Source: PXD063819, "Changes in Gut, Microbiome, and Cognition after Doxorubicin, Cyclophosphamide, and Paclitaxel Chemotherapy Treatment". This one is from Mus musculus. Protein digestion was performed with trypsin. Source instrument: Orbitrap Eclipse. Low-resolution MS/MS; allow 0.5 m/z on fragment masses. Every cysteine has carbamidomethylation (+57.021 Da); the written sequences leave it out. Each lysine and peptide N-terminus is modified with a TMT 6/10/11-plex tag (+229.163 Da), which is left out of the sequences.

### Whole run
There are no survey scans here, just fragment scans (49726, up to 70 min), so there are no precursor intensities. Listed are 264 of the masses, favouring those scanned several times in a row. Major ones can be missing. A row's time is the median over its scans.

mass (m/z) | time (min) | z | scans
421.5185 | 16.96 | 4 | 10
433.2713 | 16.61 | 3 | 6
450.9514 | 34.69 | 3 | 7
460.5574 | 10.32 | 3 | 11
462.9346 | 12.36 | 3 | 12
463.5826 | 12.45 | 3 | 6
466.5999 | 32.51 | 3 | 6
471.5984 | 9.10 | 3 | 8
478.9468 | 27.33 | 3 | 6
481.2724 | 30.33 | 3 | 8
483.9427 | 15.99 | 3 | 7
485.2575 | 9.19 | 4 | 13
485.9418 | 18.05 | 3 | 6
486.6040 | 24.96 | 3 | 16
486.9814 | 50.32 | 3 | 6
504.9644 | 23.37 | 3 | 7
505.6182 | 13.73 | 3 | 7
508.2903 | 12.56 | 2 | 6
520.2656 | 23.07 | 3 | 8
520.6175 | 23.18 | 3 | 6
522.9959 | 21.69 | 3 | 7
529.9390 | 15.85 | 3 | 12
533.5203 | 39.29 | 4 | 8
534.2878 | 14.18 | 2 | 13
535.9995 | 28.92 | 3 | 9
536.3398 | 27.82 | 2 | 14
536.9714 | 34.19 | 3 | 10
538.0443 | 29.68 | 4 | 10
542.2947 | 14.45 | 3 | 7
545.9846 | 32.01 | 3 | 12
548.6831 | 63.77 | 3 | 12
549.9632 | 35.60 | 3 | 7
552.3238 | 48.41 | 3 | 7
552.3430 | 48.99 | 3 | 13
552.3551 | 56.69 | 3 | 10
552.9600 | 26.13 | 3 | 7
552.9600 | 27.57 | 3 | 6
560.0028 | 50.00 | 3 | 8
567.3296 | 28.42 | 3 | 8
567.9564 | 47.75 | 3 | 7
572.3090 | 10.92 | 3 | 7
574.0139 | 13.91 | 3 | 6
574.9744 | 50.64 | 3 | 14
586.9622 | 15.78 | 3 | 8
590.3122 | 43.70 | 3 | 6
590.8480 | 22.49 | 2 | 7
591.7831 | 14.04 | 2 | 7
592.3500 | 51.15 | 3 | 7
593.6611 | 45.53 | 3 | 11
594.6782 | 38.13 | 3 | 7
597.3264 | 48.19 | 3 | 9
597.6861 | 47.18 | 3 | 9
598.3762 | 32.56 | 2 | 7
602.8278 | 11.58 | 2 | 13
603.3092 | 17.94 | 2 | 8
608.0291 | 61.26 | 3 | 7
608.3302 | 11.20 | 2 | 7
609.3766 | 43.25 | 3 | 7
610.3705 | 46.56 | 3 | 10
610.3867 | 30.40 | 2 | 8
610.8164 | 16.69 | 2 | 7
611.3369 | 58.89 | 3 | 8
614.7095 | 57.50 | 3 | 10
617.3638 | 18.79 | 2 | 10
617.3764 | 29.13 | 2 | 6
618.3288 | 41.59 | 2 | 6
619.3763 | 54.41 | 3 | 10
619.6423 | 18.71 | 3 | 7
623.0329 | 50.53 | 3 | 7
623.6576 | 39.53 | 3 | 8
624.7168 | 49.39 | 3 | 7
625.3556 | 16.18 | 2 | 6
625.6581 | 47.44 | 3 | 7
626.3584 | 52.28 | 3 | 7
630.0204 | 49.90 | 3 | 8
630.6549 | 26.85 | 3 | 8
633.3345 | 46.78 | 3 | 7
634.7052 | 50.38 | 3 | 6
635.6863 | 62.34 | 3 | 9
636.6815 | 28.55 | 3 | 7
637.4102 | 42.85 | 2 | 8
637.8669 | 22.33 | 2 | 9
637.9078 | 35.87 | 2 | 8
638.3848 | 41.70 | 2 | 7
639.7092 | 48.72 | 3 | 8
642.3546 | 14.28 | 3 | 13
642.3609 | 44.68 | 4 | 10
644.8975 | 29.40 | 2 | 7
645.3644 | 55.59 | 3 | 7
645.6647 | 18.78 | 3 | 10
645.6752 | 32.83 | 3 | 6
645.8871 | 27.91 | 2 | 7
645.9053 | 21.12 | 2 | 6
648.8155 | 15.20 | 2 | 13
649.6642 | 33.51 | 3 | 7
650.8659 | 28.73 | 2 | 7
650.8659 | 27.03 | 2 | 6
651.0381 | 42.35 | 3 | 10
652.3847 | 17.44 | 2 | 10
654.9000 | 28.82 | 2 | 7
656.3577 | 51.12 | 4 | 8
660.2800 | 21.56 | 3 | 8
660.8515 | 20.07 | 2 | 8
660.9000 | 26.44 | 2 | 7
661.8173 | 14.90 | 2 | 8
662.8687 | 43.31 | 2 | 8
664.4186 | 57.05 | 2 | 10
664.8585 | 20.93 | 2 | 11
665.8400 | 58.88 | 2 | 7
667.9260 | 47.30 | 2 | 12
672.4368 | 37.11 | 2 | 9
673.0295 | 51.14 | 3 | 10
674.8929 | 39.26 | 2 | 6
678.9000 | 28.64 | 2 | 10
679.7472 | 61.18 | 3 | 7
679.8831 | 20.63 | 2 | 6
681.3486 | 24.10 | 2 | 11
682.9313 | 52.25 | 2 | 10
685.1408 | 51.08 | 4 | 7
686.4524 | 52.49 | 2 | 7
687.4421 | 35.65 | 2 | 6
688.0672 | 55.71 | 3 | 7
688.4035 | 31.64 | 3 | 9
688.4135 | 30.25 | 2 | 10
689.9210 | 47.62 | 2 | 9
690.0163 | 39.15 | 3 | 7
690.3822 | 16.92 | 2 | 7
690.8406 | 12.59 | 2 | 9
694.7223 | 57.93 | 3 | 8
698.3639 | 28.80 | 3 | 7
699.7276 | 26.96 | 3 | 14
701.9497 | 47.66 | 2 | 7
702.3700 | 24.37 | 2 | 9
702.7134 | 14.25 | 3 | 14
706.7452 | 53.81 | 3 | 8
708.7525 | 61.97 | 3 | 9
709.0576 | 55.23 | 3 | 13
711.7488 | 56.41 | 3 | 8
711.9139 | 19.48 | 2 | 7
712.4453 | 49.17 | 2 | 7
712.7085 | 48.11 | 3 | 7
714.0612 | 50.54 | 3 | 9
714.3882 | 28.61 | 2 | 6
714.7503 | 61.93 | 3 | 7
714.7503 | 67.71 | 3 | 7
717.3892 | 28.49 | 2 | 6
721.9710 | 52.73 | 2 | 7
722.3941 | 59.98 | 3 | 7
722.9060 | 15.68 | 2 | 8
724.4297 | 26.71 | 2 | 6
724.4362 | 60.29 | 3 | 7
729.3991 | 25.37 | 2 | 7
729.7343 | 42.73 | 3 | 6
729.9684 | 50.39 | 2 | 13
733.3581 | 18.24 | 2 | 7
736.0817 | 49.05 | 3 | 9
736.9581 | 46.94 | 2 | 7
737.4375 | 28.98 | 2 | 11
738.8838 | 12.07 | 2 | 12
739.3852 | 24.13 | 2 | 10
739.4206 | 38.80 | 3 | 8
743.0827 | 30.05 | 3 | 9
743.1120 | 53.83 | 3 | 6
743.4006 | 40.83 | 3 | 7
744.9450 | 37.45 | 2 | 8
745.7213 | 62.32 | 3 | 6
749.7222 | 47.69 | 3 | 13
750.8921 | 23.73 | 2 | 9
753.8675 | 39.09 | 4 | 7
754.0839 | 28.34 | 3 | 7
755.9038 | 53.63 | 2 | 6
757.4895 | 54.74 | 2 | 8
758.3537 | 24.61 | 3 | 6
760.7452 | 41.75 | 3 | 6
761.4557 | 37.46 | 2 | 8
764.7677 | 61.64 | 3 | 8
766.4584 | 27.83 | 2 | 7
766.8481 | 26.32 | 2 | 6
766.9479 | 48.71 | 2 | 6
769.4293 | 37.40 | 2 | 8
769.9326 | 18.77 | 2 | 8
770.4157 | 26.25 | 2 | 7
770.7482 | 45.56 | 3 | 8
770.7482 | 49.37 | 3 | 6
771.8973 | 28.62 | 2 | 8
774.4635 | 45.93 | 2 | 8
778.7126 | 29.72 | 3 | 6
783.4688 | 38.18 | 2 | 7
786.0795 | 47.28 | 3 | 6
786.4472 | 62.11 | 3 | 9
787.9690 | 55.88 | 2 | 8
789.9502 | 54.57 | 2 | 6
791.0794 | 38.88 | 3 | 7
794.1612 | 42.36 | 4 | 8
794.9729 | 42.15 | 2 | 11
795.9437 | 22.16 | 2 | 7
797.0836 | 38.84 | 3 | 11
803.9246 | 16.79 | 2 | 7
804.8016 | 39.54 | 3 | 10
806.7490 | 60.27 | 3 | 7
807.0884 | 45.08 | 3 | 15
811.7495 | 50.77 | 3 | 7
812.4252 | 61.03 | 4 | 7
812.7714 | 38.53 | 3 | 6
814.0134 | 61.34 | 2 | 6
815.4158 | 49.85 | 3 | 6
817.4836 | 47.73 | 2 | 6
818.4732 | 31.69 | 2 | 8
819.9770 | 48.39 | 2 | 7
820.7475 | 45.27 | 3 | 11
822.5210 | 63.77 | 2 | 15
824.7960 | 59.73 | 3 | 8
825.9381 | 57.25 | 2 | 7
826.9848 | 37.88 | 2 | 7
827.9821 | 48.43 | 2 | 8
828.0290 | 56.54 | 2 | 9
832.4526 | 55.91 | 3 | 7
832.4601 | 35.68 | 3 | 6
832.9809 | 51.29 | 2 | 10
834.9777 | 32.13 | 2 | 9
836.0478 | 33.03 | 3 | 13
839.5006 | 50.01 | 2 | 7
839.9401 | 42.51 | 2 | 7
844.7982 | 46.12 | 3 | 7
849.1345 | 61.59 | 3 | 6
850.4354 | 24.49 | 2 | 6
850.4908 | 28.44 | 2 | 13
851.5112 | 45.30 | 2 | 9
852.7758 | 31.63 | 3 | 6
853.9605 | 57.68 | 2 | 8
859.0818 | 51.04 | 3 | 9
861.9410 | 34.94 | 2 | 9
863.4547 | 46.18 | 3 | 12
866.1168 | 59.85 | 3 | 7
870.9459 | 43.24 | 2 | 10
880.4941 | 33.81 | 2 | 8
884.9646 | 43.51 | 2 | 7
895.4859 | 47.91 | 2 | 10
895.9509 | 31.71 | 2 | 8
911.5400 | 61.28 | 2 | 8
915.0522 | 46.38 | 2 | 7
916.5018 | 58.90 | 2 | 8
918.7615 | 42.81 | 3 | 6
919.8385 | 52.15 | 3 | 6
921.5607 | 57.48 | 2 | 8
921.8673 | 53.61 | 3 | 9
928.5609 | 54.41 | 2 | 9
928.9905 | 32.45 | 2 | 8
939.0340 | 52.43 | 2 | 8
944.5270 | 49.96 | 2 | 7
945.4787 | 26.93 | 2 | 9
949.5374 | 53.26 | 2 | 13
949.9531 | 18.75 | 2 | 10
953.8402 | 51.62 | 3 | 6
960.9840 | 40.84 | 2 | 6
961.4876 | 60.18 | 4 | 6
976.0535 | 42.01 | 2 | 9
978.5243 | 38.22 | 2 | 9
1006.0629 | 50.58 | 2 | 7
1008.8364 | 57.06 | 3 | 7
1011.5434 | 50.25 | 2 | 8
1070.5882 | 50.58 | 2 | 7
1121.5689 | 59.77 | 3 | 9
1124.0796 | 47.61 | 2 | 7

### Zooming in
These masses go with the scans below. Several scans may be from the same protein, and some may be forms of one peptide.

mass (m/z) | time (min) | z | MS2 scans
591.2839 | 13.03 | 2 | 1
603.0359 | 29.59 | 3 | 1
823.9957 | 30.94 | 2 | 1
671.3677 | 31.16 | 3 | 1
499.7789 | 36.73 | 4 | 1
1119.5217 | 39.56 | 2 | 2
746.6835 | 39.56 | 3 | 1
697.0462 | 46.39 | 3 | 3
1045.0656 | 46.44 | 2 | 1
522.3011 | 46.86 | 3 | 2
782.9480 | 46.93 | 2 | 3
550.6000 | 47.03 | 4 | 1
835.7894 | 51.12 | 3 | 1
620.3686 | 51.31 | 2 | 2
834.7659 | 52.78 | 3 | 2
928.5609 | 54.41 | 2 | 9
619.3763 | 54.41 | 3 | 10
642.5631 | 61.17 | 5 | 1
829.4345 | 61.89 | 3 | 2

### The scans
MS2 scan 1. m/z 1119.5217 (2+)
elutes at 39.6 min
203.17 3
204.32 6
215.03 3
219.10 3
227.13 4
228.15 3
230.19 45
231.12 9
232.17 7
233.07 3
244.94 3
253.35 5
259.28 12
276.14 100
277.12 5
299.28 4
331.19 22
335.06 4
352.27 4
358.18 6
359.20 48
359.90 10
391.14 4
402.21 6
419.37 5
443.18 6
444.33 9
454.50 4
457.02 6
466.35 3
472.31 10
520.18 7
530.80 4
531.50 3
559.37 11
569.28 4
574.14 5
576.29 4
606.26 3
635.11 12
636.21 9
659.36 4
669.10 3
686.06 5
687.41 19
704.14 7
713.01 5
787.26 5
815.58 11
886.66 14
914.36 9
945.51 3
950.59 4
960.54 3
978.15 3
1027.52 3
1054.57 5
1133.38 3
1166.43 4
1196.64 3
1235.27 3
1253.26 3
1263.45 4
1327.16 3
Proposed sequence: EISQQVASWTEDDEDTR
Reliability: very high
Labelled peaks: y2-NH3 (259.28), y2 (276.14), a1 (331.19), b1 (359.20), y3 (391.14), a2 (444.33), b2 (472.31), y4 (520.18), b3 (559.37), y5 (635.11), a4 (659.36), b4 (687.41), b5 (815.58), a6 (886.66), b6 (914.36), b8-H2O (1054.57), y9 (1166.43)

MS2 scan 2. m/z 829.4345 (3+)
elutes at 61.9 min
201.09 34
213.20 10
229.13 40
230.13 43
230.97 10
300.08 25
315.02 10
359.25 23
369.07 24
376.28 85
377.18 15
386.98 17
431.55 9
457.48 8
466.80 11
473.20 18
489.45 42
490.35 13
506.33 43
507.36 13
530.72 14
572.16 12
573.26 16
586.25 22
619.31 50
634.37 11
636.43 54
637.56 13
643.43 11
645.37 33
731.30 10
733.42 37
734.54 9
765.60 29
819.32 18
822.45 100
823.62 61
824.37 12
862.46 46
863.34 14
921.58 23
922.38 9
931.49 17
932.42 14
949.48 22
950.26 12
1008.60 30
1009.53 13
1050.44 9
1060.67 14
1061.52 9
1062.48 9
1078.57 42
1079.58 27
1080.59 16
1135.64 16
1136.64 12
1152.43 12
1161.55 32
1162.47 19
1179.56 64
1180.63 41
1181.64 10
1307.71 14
Proposed sequence: EFLNESETPMASVGEFLK
Reliability: very high
Labelled peaks: b1 (359.25), y1 (376.28), y1 isotope (377.18), y2 (489.45), y2 isotope (490.35), b2 (506.33), b2 isotope (507.36), b3 (619.31), y3 (636.43), y3 isotope (637.56), b4 (733.42), b4 isotope (734.54), y4 (765.60), y5 (822.45), y5 isotope (823.62), b5 (862.46), b5 isotope (863.34), y6 (921.58), y6 isotope (922.38), b6-H2O (931.49), b6 (949.48), y7 (1008.60), y7 isotope (1009.53), b7 (1078.57), b8-H2O (1161.55), b8-H2O isotope (1162.47), b8 (1179.56), b8 isotope (1180.63), y10 (1307.71)

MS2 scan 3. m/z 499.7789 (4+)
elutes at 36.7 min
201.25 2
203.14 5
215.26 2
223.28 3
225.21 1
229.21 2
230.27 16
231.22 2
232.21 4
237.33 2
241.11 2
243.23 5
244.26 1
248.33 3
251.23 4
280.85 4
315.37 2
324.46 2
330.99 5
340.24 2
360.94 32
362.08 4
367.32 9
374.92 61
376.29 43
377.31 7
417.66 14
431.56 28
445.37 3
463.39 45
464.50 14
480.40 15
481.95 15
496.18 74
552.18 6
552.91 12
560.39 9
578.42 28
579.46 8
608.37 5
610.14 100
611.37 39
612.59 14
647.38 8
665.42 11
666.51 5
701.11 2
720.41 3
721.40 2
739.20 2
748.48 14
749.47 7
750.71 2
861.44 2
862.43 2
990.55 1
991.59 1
Proposed sequence: HLMHLELDISDSK
Reliability: very high
Labelled peaks: y2^2 (232.21), b1 (367.32), b4^2 (374.92), y1 (376.29), y1 isotope (377.31), b5^2 (431.56), y2-H2O (445.37), y2 (463.39), y2 isotope (464.50), b2 (480.40), b6^2 (496.18), y3-H2O (560.39), y3 (578.42), y3 isotope (579.46), b8^2 (610.14), y4-H2O (647.38), y4 (665.42), b10-H2O^2 (701.11), b4 (748.48), b4 isotope (749.47)

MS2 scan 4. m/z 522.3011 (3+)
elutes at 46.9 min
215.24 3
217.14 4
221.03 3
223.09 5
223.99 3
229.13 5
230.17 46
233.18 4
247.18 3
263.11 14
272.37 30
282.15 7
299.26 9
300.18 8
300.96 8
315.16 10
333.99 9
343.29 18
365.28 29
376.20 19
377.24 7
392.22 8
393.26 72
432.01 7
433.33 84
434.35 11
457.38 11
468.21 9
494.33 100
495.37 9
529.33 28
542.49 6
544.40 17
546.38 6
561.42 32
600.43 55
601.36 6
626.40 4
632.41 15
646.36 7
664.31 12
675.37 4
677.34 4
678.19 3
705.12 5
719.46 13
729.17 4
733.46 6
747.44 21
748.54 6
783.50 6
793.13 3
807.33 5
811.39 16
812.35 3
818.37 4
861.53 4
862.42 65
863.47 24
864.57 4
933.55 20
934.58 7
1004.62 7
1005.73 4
Proposed sequence: LWAFDAAQGK
Reliability: very high
Labelled peaks: y2^2 (217.14), b1 (343.29), y1 (376.20), y1 isotope (377.24), y2 (433.33), y2 isotope (434.35), b2 (529.33), y3-NH3 (544.40), y3 (561.42), b3 (600.43), b3 isotope (601.36), y4 (632.41), a4 (719.46), b4 (747.44), b4 isotope (748.54), b5 (862.42), b5 isotope (863.47), b6 (933.55), b6 isotope (934.58), b7 (1004.62), b7 isotope (1005.73)

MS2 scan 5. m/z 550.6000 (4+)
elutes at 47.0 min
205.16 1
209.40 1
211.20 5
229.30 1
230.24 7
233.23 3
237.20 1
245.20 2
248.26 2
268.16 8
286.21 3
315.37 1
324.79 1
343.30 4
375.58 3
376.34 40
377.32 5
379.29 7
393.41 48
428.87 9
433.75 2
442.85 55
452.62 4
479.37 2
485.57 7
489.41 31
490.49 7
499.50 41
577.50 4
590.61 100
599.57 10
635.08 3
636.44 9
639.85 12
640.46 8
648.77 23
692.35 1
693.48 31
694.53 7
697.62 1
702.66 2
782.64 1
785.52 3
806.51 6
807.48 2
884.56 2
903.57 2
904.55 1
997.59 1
Proposed sequence: LPAHHVIVTVPLGFLK
Reliability: very high
Labelled peaks: b1 (343.30), y1 (376.34), y1 isotope (377.32), b5^2 (393.41), b6^2 (442.85), y2 (489.41), y2 isotope (490.49), b7^2 (499.50), b9-H2O^2 (590.61), b9^2 (599.57), y3 (636.44), b10-H2O^2 (639.85), b10^2 (648.77), y4 (693.48), y4 isotope (694.53), b5 (785.52), y5 (806.51), y5 isotope (807.48), b6 (884.56)

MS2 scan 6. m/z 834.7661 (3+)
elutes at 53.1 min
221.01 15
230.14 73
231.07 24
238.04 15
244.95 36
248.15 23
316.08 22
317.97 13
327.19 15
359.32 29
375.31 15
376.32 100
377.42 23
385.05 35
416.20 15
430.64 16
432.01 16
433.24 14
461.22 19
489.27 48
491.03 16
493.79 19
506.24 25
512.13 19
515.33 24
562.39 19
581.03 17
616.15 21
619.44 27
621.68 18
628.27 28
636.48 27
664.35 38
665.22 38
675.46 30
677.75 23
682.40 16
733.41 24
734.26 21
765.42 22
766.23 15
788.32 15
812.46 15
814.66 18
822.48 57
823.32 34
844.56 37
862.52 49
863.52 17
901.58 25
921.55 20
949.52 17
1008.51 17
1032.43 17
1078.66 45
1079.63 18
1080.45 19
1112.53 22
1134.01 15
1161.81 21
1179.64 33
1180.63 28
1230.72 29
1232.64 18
Against scan 2, the neutral mass is about 15.99 Da heavier. Shared peaks include that scan's b7, b8, y1, y2, y3, y4, y5 and y7.
Proposed sequence: EFLNESETPM(ox)ASVGEFLK
Reliability: very high
Labelled peaks: b1 or y1-NH3 (359.32), y1 (376.32), y1 isotope (377.42), y2 (489.27), b2 (506.24), b3 (619.44), y3 (636.48), b4 (733.41), y4 (765.42), y5 (822.48), y5 isotope (823.32), b5-H2O (844.56), b5 (862.52), b5 isotope (863.52), y6 or a6 (921.55), b6 (949.52), y7 (1008.51), b7 (1078.66), y8 (1079.63), b8 (1179.64), b8 isotope (1180.63)

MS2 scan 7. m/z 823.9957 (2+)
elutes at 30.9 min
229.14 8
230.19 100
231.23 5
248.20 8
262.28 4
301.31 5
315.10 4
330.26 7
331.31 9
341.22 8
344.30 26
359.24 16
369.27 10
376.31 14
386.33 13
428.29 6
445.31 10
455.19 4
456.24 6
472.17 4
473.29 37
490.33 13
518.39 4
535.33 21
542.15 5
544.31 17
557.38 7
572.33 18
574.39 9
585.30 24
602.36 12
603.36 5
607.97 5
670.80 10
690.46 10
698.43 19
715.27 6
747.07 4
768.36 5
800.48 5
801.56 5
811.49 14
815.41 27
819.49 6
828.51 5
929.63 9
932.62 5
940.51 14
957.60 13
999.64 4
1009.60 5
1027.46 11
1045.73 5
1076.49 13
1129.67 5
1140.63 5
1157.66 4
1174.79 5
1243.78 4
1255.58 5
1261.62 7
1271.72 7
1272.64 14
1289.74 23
Proposed sequence: RSELLESLNK
Reliability: very high
Labelled peaks: y1-NH3 (359.24), y1 (376.31), b1 (386.33), a2 (445.31), b2-H2O (455.19), b2-NH3 (456.24), b2 (473.29), y2 (490.33), a3 (574.39), b3-NH3 (585.30), b3 (602.36), y4 (690.46), b4-NH3 (698.43), b5-NH3 (811.49), y5 (819.49), b5 (828.51), a6 (929.63), y6 (932.62), b6-NH3 (940.51), b6 (957.60), y7 (1045.73), a8 (1129.67), b8-NH3 (1140.63), y8 (1174.79), y9 (1261.62), b9 (1271.72)

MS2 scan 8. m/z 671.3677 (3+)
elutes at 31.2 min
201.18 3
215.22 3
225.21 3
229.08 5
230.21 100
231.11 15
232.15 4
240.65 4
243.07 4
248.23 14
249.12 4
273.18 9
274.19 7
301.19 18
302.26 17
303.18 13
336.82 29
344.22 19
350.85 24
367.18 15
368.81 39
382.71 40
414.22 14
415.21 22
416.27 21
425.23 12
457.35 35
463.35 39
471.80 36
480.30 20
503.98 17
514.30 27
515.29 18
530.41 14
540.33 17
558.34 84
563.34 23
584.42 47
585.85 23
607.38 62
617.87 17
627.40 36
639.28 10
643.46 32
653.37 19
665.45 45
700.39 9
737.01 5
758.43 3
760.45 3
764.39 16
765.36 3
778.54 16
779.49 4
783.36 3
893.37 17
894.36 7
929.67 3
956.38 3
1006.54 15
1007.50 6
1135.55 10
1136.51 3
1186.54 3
Against scan 3, this peptide measures about 15.99 Da heavier. The peaks in common include scan 3's b1, b2 and y2. Moved by the same mass, divided by the ion's charge: that scan's b4 to 764.39, b4^2 to 382.71, b8^2 to 617.87.
Proposed sequence: HLM(ox)HLELDISDSK
Reliability: very high
Labelled peaks: b2^2 (240.65), b1 (367.18), b4^2 (382.71), y2 (463.35), b2 (480.30), y7^2 or b6^2 (503.98), b8^2 (617.87), b3 (627.40), y5-H2O (760.45), b4 (764.39), b4 isotope (765.36), y5 (778.54), y5 isotope (779.49), y6 (893.37), y6 isotope (894.36), b6 or y7 (1006.54), y8 (1135.55), y8 isotope (1136.51)

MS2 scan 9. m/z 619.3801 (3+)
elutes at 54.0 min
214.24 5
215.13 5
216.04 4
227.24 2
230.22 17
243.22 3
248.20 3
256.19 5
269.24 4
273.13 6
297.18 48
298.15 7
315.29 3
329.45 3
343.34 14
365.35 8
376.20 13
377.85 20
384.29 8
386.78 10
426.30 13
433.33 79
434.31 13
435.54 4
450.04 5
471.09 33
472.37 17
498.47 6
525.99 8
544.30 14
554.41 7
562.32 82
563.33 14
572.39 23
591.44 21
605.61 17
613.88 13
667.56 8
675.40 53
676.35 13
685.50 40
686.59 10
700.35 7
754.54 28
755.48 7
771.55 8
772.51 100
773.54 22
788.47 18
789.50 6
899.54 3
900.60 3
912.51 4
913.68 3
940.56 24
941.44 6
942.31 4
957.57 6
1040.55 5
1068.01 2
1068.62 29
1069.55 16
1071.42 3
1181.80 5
Proposed sequence: LQTLSPAQLLEGK
Reliability: very high
Labelled peaks: a1 (315.29), b1 (343.34), y1 (376.20), b5^2 (386.78), b6-H2O^2 (426.30), y2 (433.33), y2 isotope (434.31), b7^2 (471.09), b8-H2O^2 (525.99), y3-H2O or a3 (544.30), b3-H2O (554.41), y3 (562.32), y3 isotope (563.33), b3 (572.39), b9^2 (591.44), y4 (675.40), y4 isotope (676.35), b4 (685.50), b4 isotope (686.59), b5-H2O (754.54), y5-NH3 (771.55), b5 (772.51), b5 isotope (773.54), y5 (788.47), y5 isotope (789.50), y6-NH3 (899.54), b7 (940.56), b7 isotope (941.44), b8 (1068.62), b8 isotope (1069.55), b9 (1181.80)

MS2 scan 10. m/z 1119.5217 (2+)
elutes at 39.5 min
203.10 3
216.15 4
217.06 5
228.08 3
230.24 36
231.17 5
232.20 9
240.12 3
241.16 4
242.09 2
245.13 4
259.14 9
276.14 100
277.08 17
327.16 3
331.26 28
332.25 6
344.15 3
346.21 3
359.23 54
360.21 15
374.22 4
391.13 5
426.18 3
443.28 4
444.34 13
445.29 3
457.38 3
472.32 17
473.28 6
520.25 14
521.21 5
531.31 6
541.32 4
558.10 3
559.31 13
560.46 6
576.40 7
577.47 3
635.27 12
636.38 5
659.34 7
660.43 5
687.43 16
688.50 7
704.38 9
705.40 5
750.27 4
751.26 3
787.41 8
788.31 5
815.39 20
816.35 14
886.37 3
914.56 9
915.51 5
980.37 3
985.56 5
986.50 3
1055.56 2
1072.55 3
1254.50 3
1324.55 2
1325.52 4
Same precursor as scan 1 and at about the same time. Shared peaks include that scan's b3, b4, b5, b6, y2, y3, y4 and y5.
Proposed sequence: EISQQVASWTEDDEDTR
Reliability: very high
Labelled peaks: y2-NH3 (259.14), y2 (276.14), a1 (331.26), b1 (359.23), b1 isotope (360.21), y3-NH3 (374.22), y3 (391.13), a2 (444.34), b2 (472.32), b2 isotope (473.28), y4 (520.25), y4 isotope (521.21), a3 (531.31), b3-H2O (541.32), b3 (559.31), b3 isotope (560.46), y5 (635.27), y5 isotope (636.38), a4 (659.34), b4 (687.43), b4 isotope (688.50), y6 (750.27), a5 (787.41), b5 (815.39), b6 (914.56), b6 isotope (915.51), y8 (980.37), b7 (985.56), b7 isotope (986.50), b8-NH3 (1055.56), b8 (1072.55), y11 (1324.55)

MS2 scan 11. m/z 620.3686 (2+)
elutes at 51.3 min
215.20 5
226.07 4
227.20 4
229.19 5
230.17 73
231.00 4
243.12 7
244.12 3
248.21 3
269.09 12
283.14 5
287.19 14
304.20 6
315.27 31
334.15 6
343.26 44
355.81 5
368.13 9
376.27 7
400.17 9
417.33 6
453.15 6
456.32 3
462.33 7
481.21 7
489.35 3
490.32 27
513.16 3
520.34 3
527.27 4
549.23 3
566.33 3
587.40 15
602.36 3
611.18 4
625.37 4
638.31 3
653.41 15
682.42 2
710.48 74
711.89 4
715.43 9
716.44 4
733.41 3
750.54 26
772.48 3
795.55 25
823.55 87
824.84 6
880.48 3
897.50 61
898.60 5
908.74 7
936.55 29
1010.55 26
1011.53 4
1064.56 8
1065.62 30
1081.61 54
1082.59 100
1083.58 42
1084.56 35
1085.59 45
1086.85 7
Proposed sequence: LFYGLIER
Reliability: very high
Labelled peaks: y2-NH3 (287.19), y2 (304.20), a1 (315.27), b1 (343.26), y3-NH3 (400.17), y3 (417.33), a2 (462.33), b2 (490.32), y5 (587.40), a3 (625.37), b3 (653.41), a4 (682.42), b4 (710.48), y6-NH3 (733.41), y6 (750.54), a5 (795.55), b5 (823.55), y7-NH3 (880.48), y7 (897.50), y7 isotope (898.60), b6 (936.55), b7 (1065.62)

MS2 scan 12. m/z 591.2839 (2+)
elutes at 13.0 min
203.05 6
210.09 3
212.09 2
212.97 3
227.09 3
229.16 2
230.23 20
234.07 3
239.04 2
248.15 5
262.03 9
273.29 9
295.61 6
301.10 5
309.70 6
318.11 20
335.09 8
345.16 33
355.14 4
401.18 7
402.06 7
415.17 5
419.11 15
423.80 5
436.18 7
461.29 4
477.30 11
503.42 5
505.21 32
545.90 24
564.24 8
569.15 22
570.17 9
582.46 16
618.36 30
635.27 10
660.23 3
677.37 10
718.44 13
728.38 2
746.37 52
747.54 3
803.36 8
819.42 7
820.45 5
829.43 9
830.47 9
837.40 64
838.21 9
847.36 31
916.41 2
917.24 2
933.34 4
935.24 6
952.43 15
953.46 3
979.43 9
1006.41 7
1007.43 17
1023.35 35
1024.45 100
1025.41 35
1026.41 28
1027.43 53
Proposed sequence: DCLQTCR
Reliability: very high
Labelled peaks: y2-NH3 (318.11), y2 (335.09), b1 (345.16), y6^2 or y3-NH3 (419.11), y3 (436.18), a2 (477.30), b2 (505.21), y4 (564.24), p-H2O^2 (582.46), b3 (618.36), y5-NH3 (660.23), y5 (677.37), b4-H2O (728.38), b4 (746.37), b4 isotope (747.54), b5-H2O (829.43), y6 (837.40), y6 isotope (838.21), b5 (847.36), a6 (979.43), b6 (1007.43)

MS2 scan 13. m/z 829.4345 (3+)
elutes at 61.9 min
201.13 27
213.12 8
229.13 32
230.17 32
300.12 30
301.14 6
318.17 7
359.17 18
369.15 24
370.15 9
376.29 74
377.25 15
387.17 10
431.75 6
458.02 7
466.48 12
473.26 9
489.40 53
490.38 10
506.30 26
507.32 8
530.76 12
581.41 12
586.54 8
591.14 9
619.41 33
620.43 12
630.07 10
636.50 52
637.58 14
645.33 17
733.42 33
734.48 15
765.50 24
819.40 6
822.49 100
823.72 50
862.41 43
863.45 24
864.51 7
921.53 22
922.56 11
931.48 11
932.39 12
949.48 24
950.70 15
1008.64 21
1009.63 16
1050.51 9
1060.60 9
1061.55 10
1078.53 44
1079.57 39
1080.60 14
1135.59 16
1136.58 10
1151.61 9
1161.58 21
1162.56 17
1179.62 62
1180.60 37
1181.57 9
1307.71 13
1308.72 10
Same precursor as scan 2 and at about the same time. The peaks in common include that scan's y1, y2, y3, y4, y5, y6, y7 and y10.
Proposed sequence: EFLNESETPMASVGEFLK
Reliability: very high
Labelled peaks: b1 (359.17), y1 (376.29), y1 isotope (377.25), b5^2 (431.75), y2 (489.40), y2 isotope (490.38), b2 (506.30), b2 isotope (507.32), b3 (619.41), b3 isotope (620.43), b9-H2O^2 (630.07), y3 (636.50), y3 isotope (637.58), y10-H2O^2 (645.33), b4 (733.42), b4 isotope (734.48), y4 (765.50), y5 (822.49), b5 (862.41), b5 isotope (863.45), y6 (921.53), y6 isotope (922.56), b6-H2O (931.48), b6-NH3 (932.39), b6 (949.48), y7 (1008.64), y7 isotope (1009.63), a7 (1050.51), b7-H2O (1060.60), b7-NH3 or y8-H2O (1061.55), b7 (1078.53), a8 (1151.61), b8-H2O (1161.58), b8 (1179.62), b8 isotope (1180.60), y10 (1307.71), y10 isotope (1308.72)

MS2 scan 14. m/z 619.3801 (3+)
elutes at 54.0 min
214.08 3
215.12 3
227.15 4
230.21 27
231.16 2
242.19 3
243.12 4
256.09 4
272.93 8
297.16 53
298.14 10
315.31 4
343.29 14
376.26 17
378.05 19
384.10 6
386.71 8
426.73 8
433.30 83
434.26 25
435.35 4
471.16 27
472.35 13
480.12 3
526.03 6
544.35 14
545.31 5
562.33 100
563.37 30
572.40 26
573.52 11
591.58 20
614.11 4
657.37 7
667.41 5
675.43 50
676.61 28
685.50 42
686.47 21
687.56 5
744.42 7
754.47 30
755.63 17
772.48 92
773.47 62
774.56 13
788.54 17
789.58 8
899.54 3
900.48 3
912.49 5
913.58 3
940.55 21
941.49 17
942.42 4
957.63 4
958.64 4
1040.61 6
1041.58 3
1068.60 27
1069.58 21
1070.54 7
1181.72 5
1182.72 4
The same precursor as scan 9 and at about the same time. The peaks in common include scan 9's b8, b9, b9^2, y1, y2, y3, y4 and y5.
Proposed sequence: LQTLSPAQLLEGK
Reliability: very high
Labelled peaks: a1 (315.31), b1 (343.29), y1 (376.26), b6-H2O^2 or b6-NH3^2 (426.73), y2 (433.30), y2 isotope (434.26), b7^2 or b2 (471.16), a3 or y3-H2O (544.35), y3 (562.33), y3 isotope (563.37), b3 (572.40), b3 isotope (573.52), b9^2 (591.58), b4-H2O (667.41), y4 (675.43), y4 isotope (676.61), b4 (685.50), b4 isotope (686.47), b5-H2O (754.47), b5-H2O isotope (755.63), b5 (772.48), y5 (788.54), y5 isotope (789.58), y6-NH3 (899.54), b7 (940.55), b8 (1068.60), b8 isotope (1069.58), b9 (1181.72), b9 isotope (1182.72)

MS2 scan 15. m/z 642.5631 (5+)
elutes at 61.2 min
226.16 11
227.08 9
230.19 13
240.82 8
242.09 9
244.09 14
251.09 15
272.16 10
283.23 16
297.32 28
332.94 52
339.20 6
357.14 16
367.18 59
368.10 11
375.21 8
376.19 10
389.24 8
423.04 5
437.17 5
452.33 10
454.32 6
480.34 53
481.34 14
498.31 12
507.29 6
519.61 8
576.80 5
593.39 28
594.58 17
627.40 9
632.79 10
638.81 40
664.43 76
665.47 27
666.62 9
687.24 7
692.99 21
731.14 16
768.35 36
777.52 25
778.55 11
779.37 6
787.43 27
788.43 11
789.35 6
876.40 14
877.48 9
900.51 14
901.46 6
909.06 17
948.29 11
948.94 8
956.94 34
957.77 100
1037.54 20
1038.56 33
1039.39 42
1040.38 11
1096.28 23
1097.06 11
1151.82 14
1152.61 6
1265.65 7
Proposed sequence: HILAILQDYPSLRPPIDHLCELLPR
Reliability: very high
Labelled peaks: b2^2 (240.82), y2 (272.16), b3^2 (297.32), b4^2 (332.94), a1 (339.20), b1 (367.18), b1 isotope (368.10), b5^2 (389.24), a2 (452.33), b2 (480.34), y4 (498.31), y9^2 (576.80), b3 (593.39), y5 (627.40), b4 (664.43), b4 isotope (665.47), y17^3 (692.99), b5 (777.52), b5 isotope (778.55), y6 (787.43), y6 isotope (788.43), y7 (900.51), y7 isotope (901.46), y24^3 or y16-H2O^2 (948.29), y16^2 (956.94), y8 (1037.54), y17^2 (1038.56), y18^2 (1096.28), y10 (1265.65)

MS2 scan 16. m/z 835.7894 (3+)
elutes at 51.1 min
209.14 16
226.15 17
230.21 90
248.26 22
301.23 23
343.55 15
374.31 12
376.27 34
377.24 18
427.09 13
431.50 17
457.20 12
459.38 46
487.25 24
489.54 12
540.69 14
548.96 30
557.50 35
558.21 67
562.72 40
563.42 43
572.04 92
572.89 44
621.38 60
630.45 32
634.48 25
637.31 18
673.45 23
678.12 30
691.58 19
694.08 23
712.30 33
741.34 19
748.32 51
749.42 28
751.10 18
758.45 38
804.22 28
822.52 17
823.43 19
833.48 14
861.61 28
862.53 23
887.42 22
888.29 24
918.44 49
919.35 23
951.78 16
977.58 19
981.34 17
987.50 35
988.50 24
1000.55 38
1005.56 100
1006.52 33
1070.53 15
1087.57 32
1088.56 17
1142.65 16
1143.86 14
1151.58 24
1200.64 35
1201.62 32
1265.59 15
Proposed sequence: GSIFNLGSHVLSLEQGNM(ox)K
Reliability: very high
Labelled peaks: b2 (374.31), y1 (376.27), a3 (459.38), b3 (487.25), b9^2 (572.04), b10^2 (621.38), b4 (634.48), y3 (637.31), b11^2 (678.12), b5 (748.32), b5 isotope (749.42), y11^2 (751.10), y5 (822.52), b14-H2O^2 or a6 (833.48), b6 (861.61), b7 (918.44), b7 isotope (919.35), b8-H2O (987.50), b8 (1005.56), b8 isotope (1006.52), b9 (1142.65), y8 (1151.58)

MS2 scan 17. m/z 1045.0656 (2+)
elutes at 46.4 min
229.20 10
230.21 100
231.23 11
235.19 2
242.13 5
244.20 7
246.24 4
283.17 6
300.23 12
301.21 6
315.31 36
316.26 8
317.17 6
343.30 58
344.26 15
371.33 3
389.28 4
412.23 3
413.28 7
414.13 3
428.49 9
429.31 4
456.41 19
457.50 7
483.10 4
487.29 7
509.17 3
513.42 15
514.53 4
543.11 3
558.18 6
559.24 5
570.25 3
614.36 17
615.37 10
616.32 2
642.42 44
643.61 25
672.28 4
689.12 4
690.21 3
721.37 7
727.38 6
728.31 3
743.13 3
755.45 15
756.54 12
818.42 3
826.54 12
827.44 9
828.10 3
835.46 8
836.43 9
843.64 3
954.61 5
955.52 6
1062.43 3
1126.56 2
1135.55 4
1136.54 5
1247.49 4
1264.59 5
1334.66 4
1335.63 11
Proposed sequence: LLGEIAQGNENYAGIAAR
Reliability: very high
Labelled peaks: y2-NH3 (229.20), y2 (246.24), y3-NH3 (300.23), a1 (315.31), y3 (317.17), b1 (343.30), y4-H2O (412.23), y4-NH3 (413.28), a2 (428.49), b2 (456.41), b2 isotope (457.50), y5 (487.29), b3 (513.42), b3 isotope (514.53), a4 (614.36), b4 (642.42), y7 (721.37), b5 (755.45), y8-NH3 (818.42), b6 (826.54), y8 (835.46), b7 (954.61), y11 (1135.55), y13 (1334.66)

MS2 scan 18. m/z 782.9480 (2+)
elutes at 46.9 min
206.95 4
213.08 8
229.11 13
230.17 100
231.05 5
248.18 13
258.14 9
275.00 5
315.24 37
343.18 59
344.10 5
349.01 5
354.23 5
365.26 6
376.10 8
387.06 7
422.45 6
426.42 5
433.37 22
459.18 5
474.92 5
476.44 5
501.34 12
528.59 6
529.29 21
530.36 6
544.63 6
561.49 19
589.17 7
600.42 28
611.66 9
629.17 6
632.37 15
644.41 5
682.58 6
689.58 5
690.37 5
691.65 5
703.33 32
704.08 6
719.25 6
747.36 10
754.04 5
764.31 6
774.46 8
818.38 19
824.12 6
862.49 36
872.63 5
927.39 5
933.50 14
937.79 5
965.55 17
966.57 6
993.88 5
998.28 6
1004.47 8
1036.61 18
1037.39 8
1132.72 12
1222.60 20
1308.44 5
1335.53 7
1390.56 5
The same neutral mass as scan 4, at another charge and at about the same time. Recurring here: that scan's b4, b5, b6, b7, y1, y2, y3 and y4.
Proposed sequence: LWAFDAAQGK
Reliability: very high
Labelled peaks: a1 (315.24), b1 (343.18), y1 (376.10), y2 (433.37), a2 (501.34), b2 (529.29), b2 isotope (530.36), y3 (561.49), b3 (600.42), y9^2 (611.66), y4 (632.37), y5 (703.33), b4 (747.36), y6 (818.38), b5 (862.49), b6 (933.50), y7 (965.55), y7 isotope (966.57), b7 (1004.47), y8 (1036.61), b8 (1132.72), y9 (1222.60)

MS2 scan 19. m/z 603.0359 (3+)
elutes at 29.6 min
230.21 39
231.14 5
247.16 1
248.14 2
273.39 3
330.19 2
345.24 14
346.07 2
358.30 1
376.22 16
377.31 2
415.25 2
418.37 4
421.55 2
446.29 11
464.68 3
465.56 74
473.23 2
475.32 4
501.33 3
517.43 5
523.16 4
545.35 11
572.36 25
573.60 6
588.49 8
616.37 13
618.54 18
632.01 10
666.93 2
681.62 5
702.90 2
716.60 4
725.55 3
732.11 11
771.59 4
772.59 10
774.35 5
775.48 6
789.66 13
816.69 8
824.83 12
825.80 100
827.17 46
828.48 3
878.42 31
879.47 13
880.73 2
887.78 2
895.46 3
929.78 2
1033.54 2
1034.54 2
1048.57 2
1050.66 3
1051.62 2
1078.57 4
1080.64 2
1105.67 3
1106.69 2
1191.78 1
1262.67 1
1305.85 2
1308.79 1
Proposed sequence: DTVAFDKPVK
Reliability: very high
Labelled peaks: b1 (345.24), y1 (376.22), y1 isotope (377.31), a2 (418.37), b2 (446.29), y4^2 (465.56), y2 (475.32), a3 (517.43), y5^2 (523.16), b3 (545.35), y3 (572.36), b4 (616.37), b7^2 (618.54), y7^2 (632.01), b8^2 (666.93), y8^2 (681.62), b9^2 (716.60), y9^2 (732.11), b6 (878.42), b6 isotope (879.47), y4 (929.78), y6 (1191.78)

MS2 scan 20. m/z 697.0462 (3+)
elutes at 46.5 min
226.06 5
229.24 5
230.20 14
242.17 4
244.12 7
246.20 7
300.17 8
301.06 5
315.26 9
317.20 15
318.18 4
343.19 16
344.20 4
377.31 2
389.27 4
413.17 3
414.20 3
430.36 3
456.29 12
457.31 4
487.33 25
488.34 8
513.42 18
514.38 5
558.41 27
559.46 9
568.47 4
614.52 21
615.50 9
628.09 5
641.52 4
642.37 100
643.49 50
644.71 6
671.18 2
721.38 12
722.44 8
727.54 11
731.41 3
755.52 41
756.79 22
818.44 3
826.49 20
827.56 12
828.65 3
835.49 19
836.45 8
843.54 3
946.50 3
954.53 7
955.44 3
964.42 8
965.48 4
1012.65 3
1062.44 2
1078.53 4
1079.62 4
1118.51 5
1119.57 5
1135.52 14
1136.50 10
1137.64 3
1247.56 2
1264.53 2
The same neutral mass as scan 17, in a different charge state and at about the same time. Recurring here: scan 17's b6, b7, y2, y3, y5, y7, y8 and y11.
Proposed sequence: LLGEIAQGNENYAGIAAR
Reliability: very high
Labelled peaks: y5^2 (244.12), y2 (246.20), y3-NH3 (300.17), a1 (315.26), y3 (317.20), b1 (343.19), y4 (430.36), b2 (456.29), b2 isotope (457.31), y5 (487.33), y5 isotope (488.34), b3 (513.42), b3 isotope (514.38), y6 (558.41), y6 isotope (559.46), y11^2 (568.47), b4 (642.37), b4 isotope (643.49), y7 (721.38), a5 (727.54), b5 (755.52), y8-NH3 (818.44), b6 (826.49), b6 isotope (827.56), y8 (835.49), y8 isotope (836.45), y9-H2O (946.50), b7 (954.53), b7 isotope (955.44), y9 (964.42), y9 isotope (965.48), y10 (1078.53), y11-NH3 (1118.51), y11 (1135.52), y11 isotope (1136.50)

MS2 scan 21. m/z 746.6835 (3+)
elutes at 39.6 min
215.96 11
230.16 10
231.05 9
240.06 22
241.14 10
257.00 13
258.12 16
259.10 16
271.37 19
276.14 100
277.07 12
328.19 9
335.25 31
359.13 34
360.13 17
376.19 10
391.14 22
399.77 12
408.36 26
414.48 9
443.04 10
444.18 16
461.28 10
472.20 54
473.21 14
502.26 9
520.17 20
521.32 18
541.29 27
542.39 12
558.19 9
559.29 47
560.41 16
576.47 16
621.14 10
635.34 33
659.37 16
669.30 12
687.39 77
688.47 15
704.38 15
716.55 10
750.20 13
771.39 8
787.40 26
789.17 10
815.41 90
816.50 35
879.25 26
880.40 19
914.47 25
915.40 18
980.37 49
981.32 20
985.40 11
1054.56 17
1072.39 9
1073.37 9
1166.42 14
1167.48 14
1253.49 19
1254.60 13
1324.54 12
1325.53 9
Same neutral mass as scan 1, in a different charge state and at about the same time. The peaks in common include that scan's b4, b5, b6, y2, y3, y4, y5 and y9.
Proposed sequence: EISQQVASWTEDDEDTR
Reliability: very high
Labelled peaks: y2-H2O (258.12), y2-NH3 (259.10), y2 (276.14), b1 (359.13), y3 (391.14), a2 (444.18), b2 (472.20), b2 isotope (473.21), y4 (520.17), b3-H2O (541.29), b3-H2O isotope (542.39), b3 (559.29), b3 isotope (560.41), y5 (635.34), a4 (659.37), b4-H2O (669.30), b4 (687.39), b4 isotope (688.47), y6 (750.20), a5 (787.40), b5 (815.41), b5 isotope (816.50), y7 (879.25), y7 isotope (880.40), b6 (914.47), b6 isotope (915.40), y8 (980.37), y8 isotope (981.32), b7 (985.40), b8-H2O (1054.56), y9 (1166.42), y10 (1253.49), y10 isotope (1254.60), y11 (1324.54), y11 isotope (1325.53)

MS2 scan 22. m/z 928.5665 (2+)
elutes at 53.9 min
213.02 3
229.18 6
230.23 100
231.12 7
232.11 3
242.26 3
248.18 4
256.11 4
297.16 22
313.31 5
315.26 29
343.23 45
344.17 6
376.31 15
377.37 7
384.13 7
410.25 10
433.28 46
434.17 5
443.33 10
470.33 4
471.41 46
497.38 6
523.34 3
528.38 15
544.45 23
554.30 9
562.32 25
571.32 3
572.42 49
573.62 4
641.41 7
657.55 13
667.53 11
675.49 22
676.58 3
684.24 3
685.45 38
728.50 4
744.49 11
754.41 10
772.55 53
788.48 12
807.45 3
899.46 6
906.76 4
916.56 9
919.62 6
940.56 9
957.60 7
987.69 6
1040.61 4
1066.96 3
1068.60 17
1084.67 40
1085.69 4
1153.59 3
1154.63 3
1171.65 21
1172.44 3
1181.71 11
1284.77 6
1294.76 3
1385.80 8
Same neutral mass as scan 9, in a different charge state and at about the same time. The peaks in common include scan 9's b7, b8, b9, y1, y2, y3, y4 and y5.
Proposed sequence: LQTLSPAQLLEGK
Reliability: very high
Labelled peaks: a1 (315.26), b1 (343.23), y1 (376.31), y2 (433.28), y2 isotope (434.17), a2 (443.33), b2 (471.41), a3 (544.45), b3-H2O (554.30), y3 (562.32), b3 (572.42), a4 or y4-H2O (657.55), b4-H2O (667.53), y4 (675.49), y4 isotope (676.58), b4 (685.45), a5 (744.49), b5-H2O (754.41), b5 (772.55), y5 (788.48), y6-NH3 (899.46), y6 (916.56), p-H2O^2 (919.62), b7 (940.56), y7 (987.69), a8 (1040.61), b8 (1068.60), y8 (1084.67), y8 isotope (1085.69), y9-NH3 (1154.63), y9 (1171.65), b9 (1181.71), y10 (1284.77), b10 (1294.76), y11 (1385.80)

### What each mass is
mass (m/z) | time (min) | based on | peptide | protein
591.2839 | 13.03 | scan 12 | DCLQTCR | Ambp
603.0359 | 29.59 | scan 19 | DTVAFDKPVK | Paox
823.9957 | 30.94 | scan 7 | RSELLESLNK | Pzp
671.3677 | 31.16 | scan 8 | HLM(ox)HLELDISDSK | Por
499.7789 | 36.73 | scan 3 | HLMHLELDISDSK | Por
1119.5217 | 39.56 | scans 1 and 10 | EISQQVASWTEDDEDTR | Paox
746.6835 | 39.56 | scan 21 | EISQQVASWTEDDEDTR | Paox
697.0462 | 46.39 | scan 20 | LLGEIAQGNENYAGIAAR | Tln1
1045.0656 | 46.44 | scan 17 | LLGEIAQGNENYAGIAAR | Tln1
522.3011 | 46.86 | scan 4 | LWAFDAAQGK | Ambp
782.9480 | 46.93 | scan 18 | LWAFDAAQGK | Ambp
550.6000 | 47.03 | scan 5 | LPAHHVIVTVPLGFLK | Paox
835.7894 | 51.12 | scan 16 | GSIFNLGSHVLSLEQGNM(ox)K | Pzp
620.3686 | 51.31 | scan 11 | LFYGLIER | Paox
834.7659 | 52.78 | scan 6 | EFLNESETPM(ox)ASVGEFLK | Paox
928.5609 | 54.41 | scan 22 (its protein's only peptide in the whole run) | LQTLSPAQLLEGK | Vsig10 (rests on one peptide)
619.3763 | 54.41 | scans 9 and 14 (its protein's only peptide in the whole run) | LQTLSPAQLLEGK | Vsig10 (rests on one peptide)
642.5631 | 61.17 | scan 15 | HILAILQDYPSLRPPIDHLCELLPR | Por
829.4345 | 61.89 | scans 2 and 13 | EFLNESETPMASVGEFLK | Paox

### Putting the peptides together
- Scans 1, 2, 5, 6, 10, 11, 13, 19 and 21: 5 peptides of Peroxisomal N(1)-acetyl-spermine/spermidine oxidase (Paox, Q8C0L6). These scans cover residues 125-132, 135-152, 154-170, 232-241 and 271-286 of its 504 residues.
- Scans 3, 8 and 15: 2 peptides of NADPH--cytochrome P450 reductase (Por, P37040). These scans cover residues 299-311 and 426-450 of its 678 residues.
- Scans 4, 12 and 18: 2 peptides of Protein AMBP (Ambp, Q07456). These scans cover residues 275-281 and 301-310 of its 349 residues.
- Scans 7 and 16: 2 peptides of Pregnancy zone protein (Pzp, Q61838). These scans cover residues 502-520 and 1175-1184 of its 1495 residues.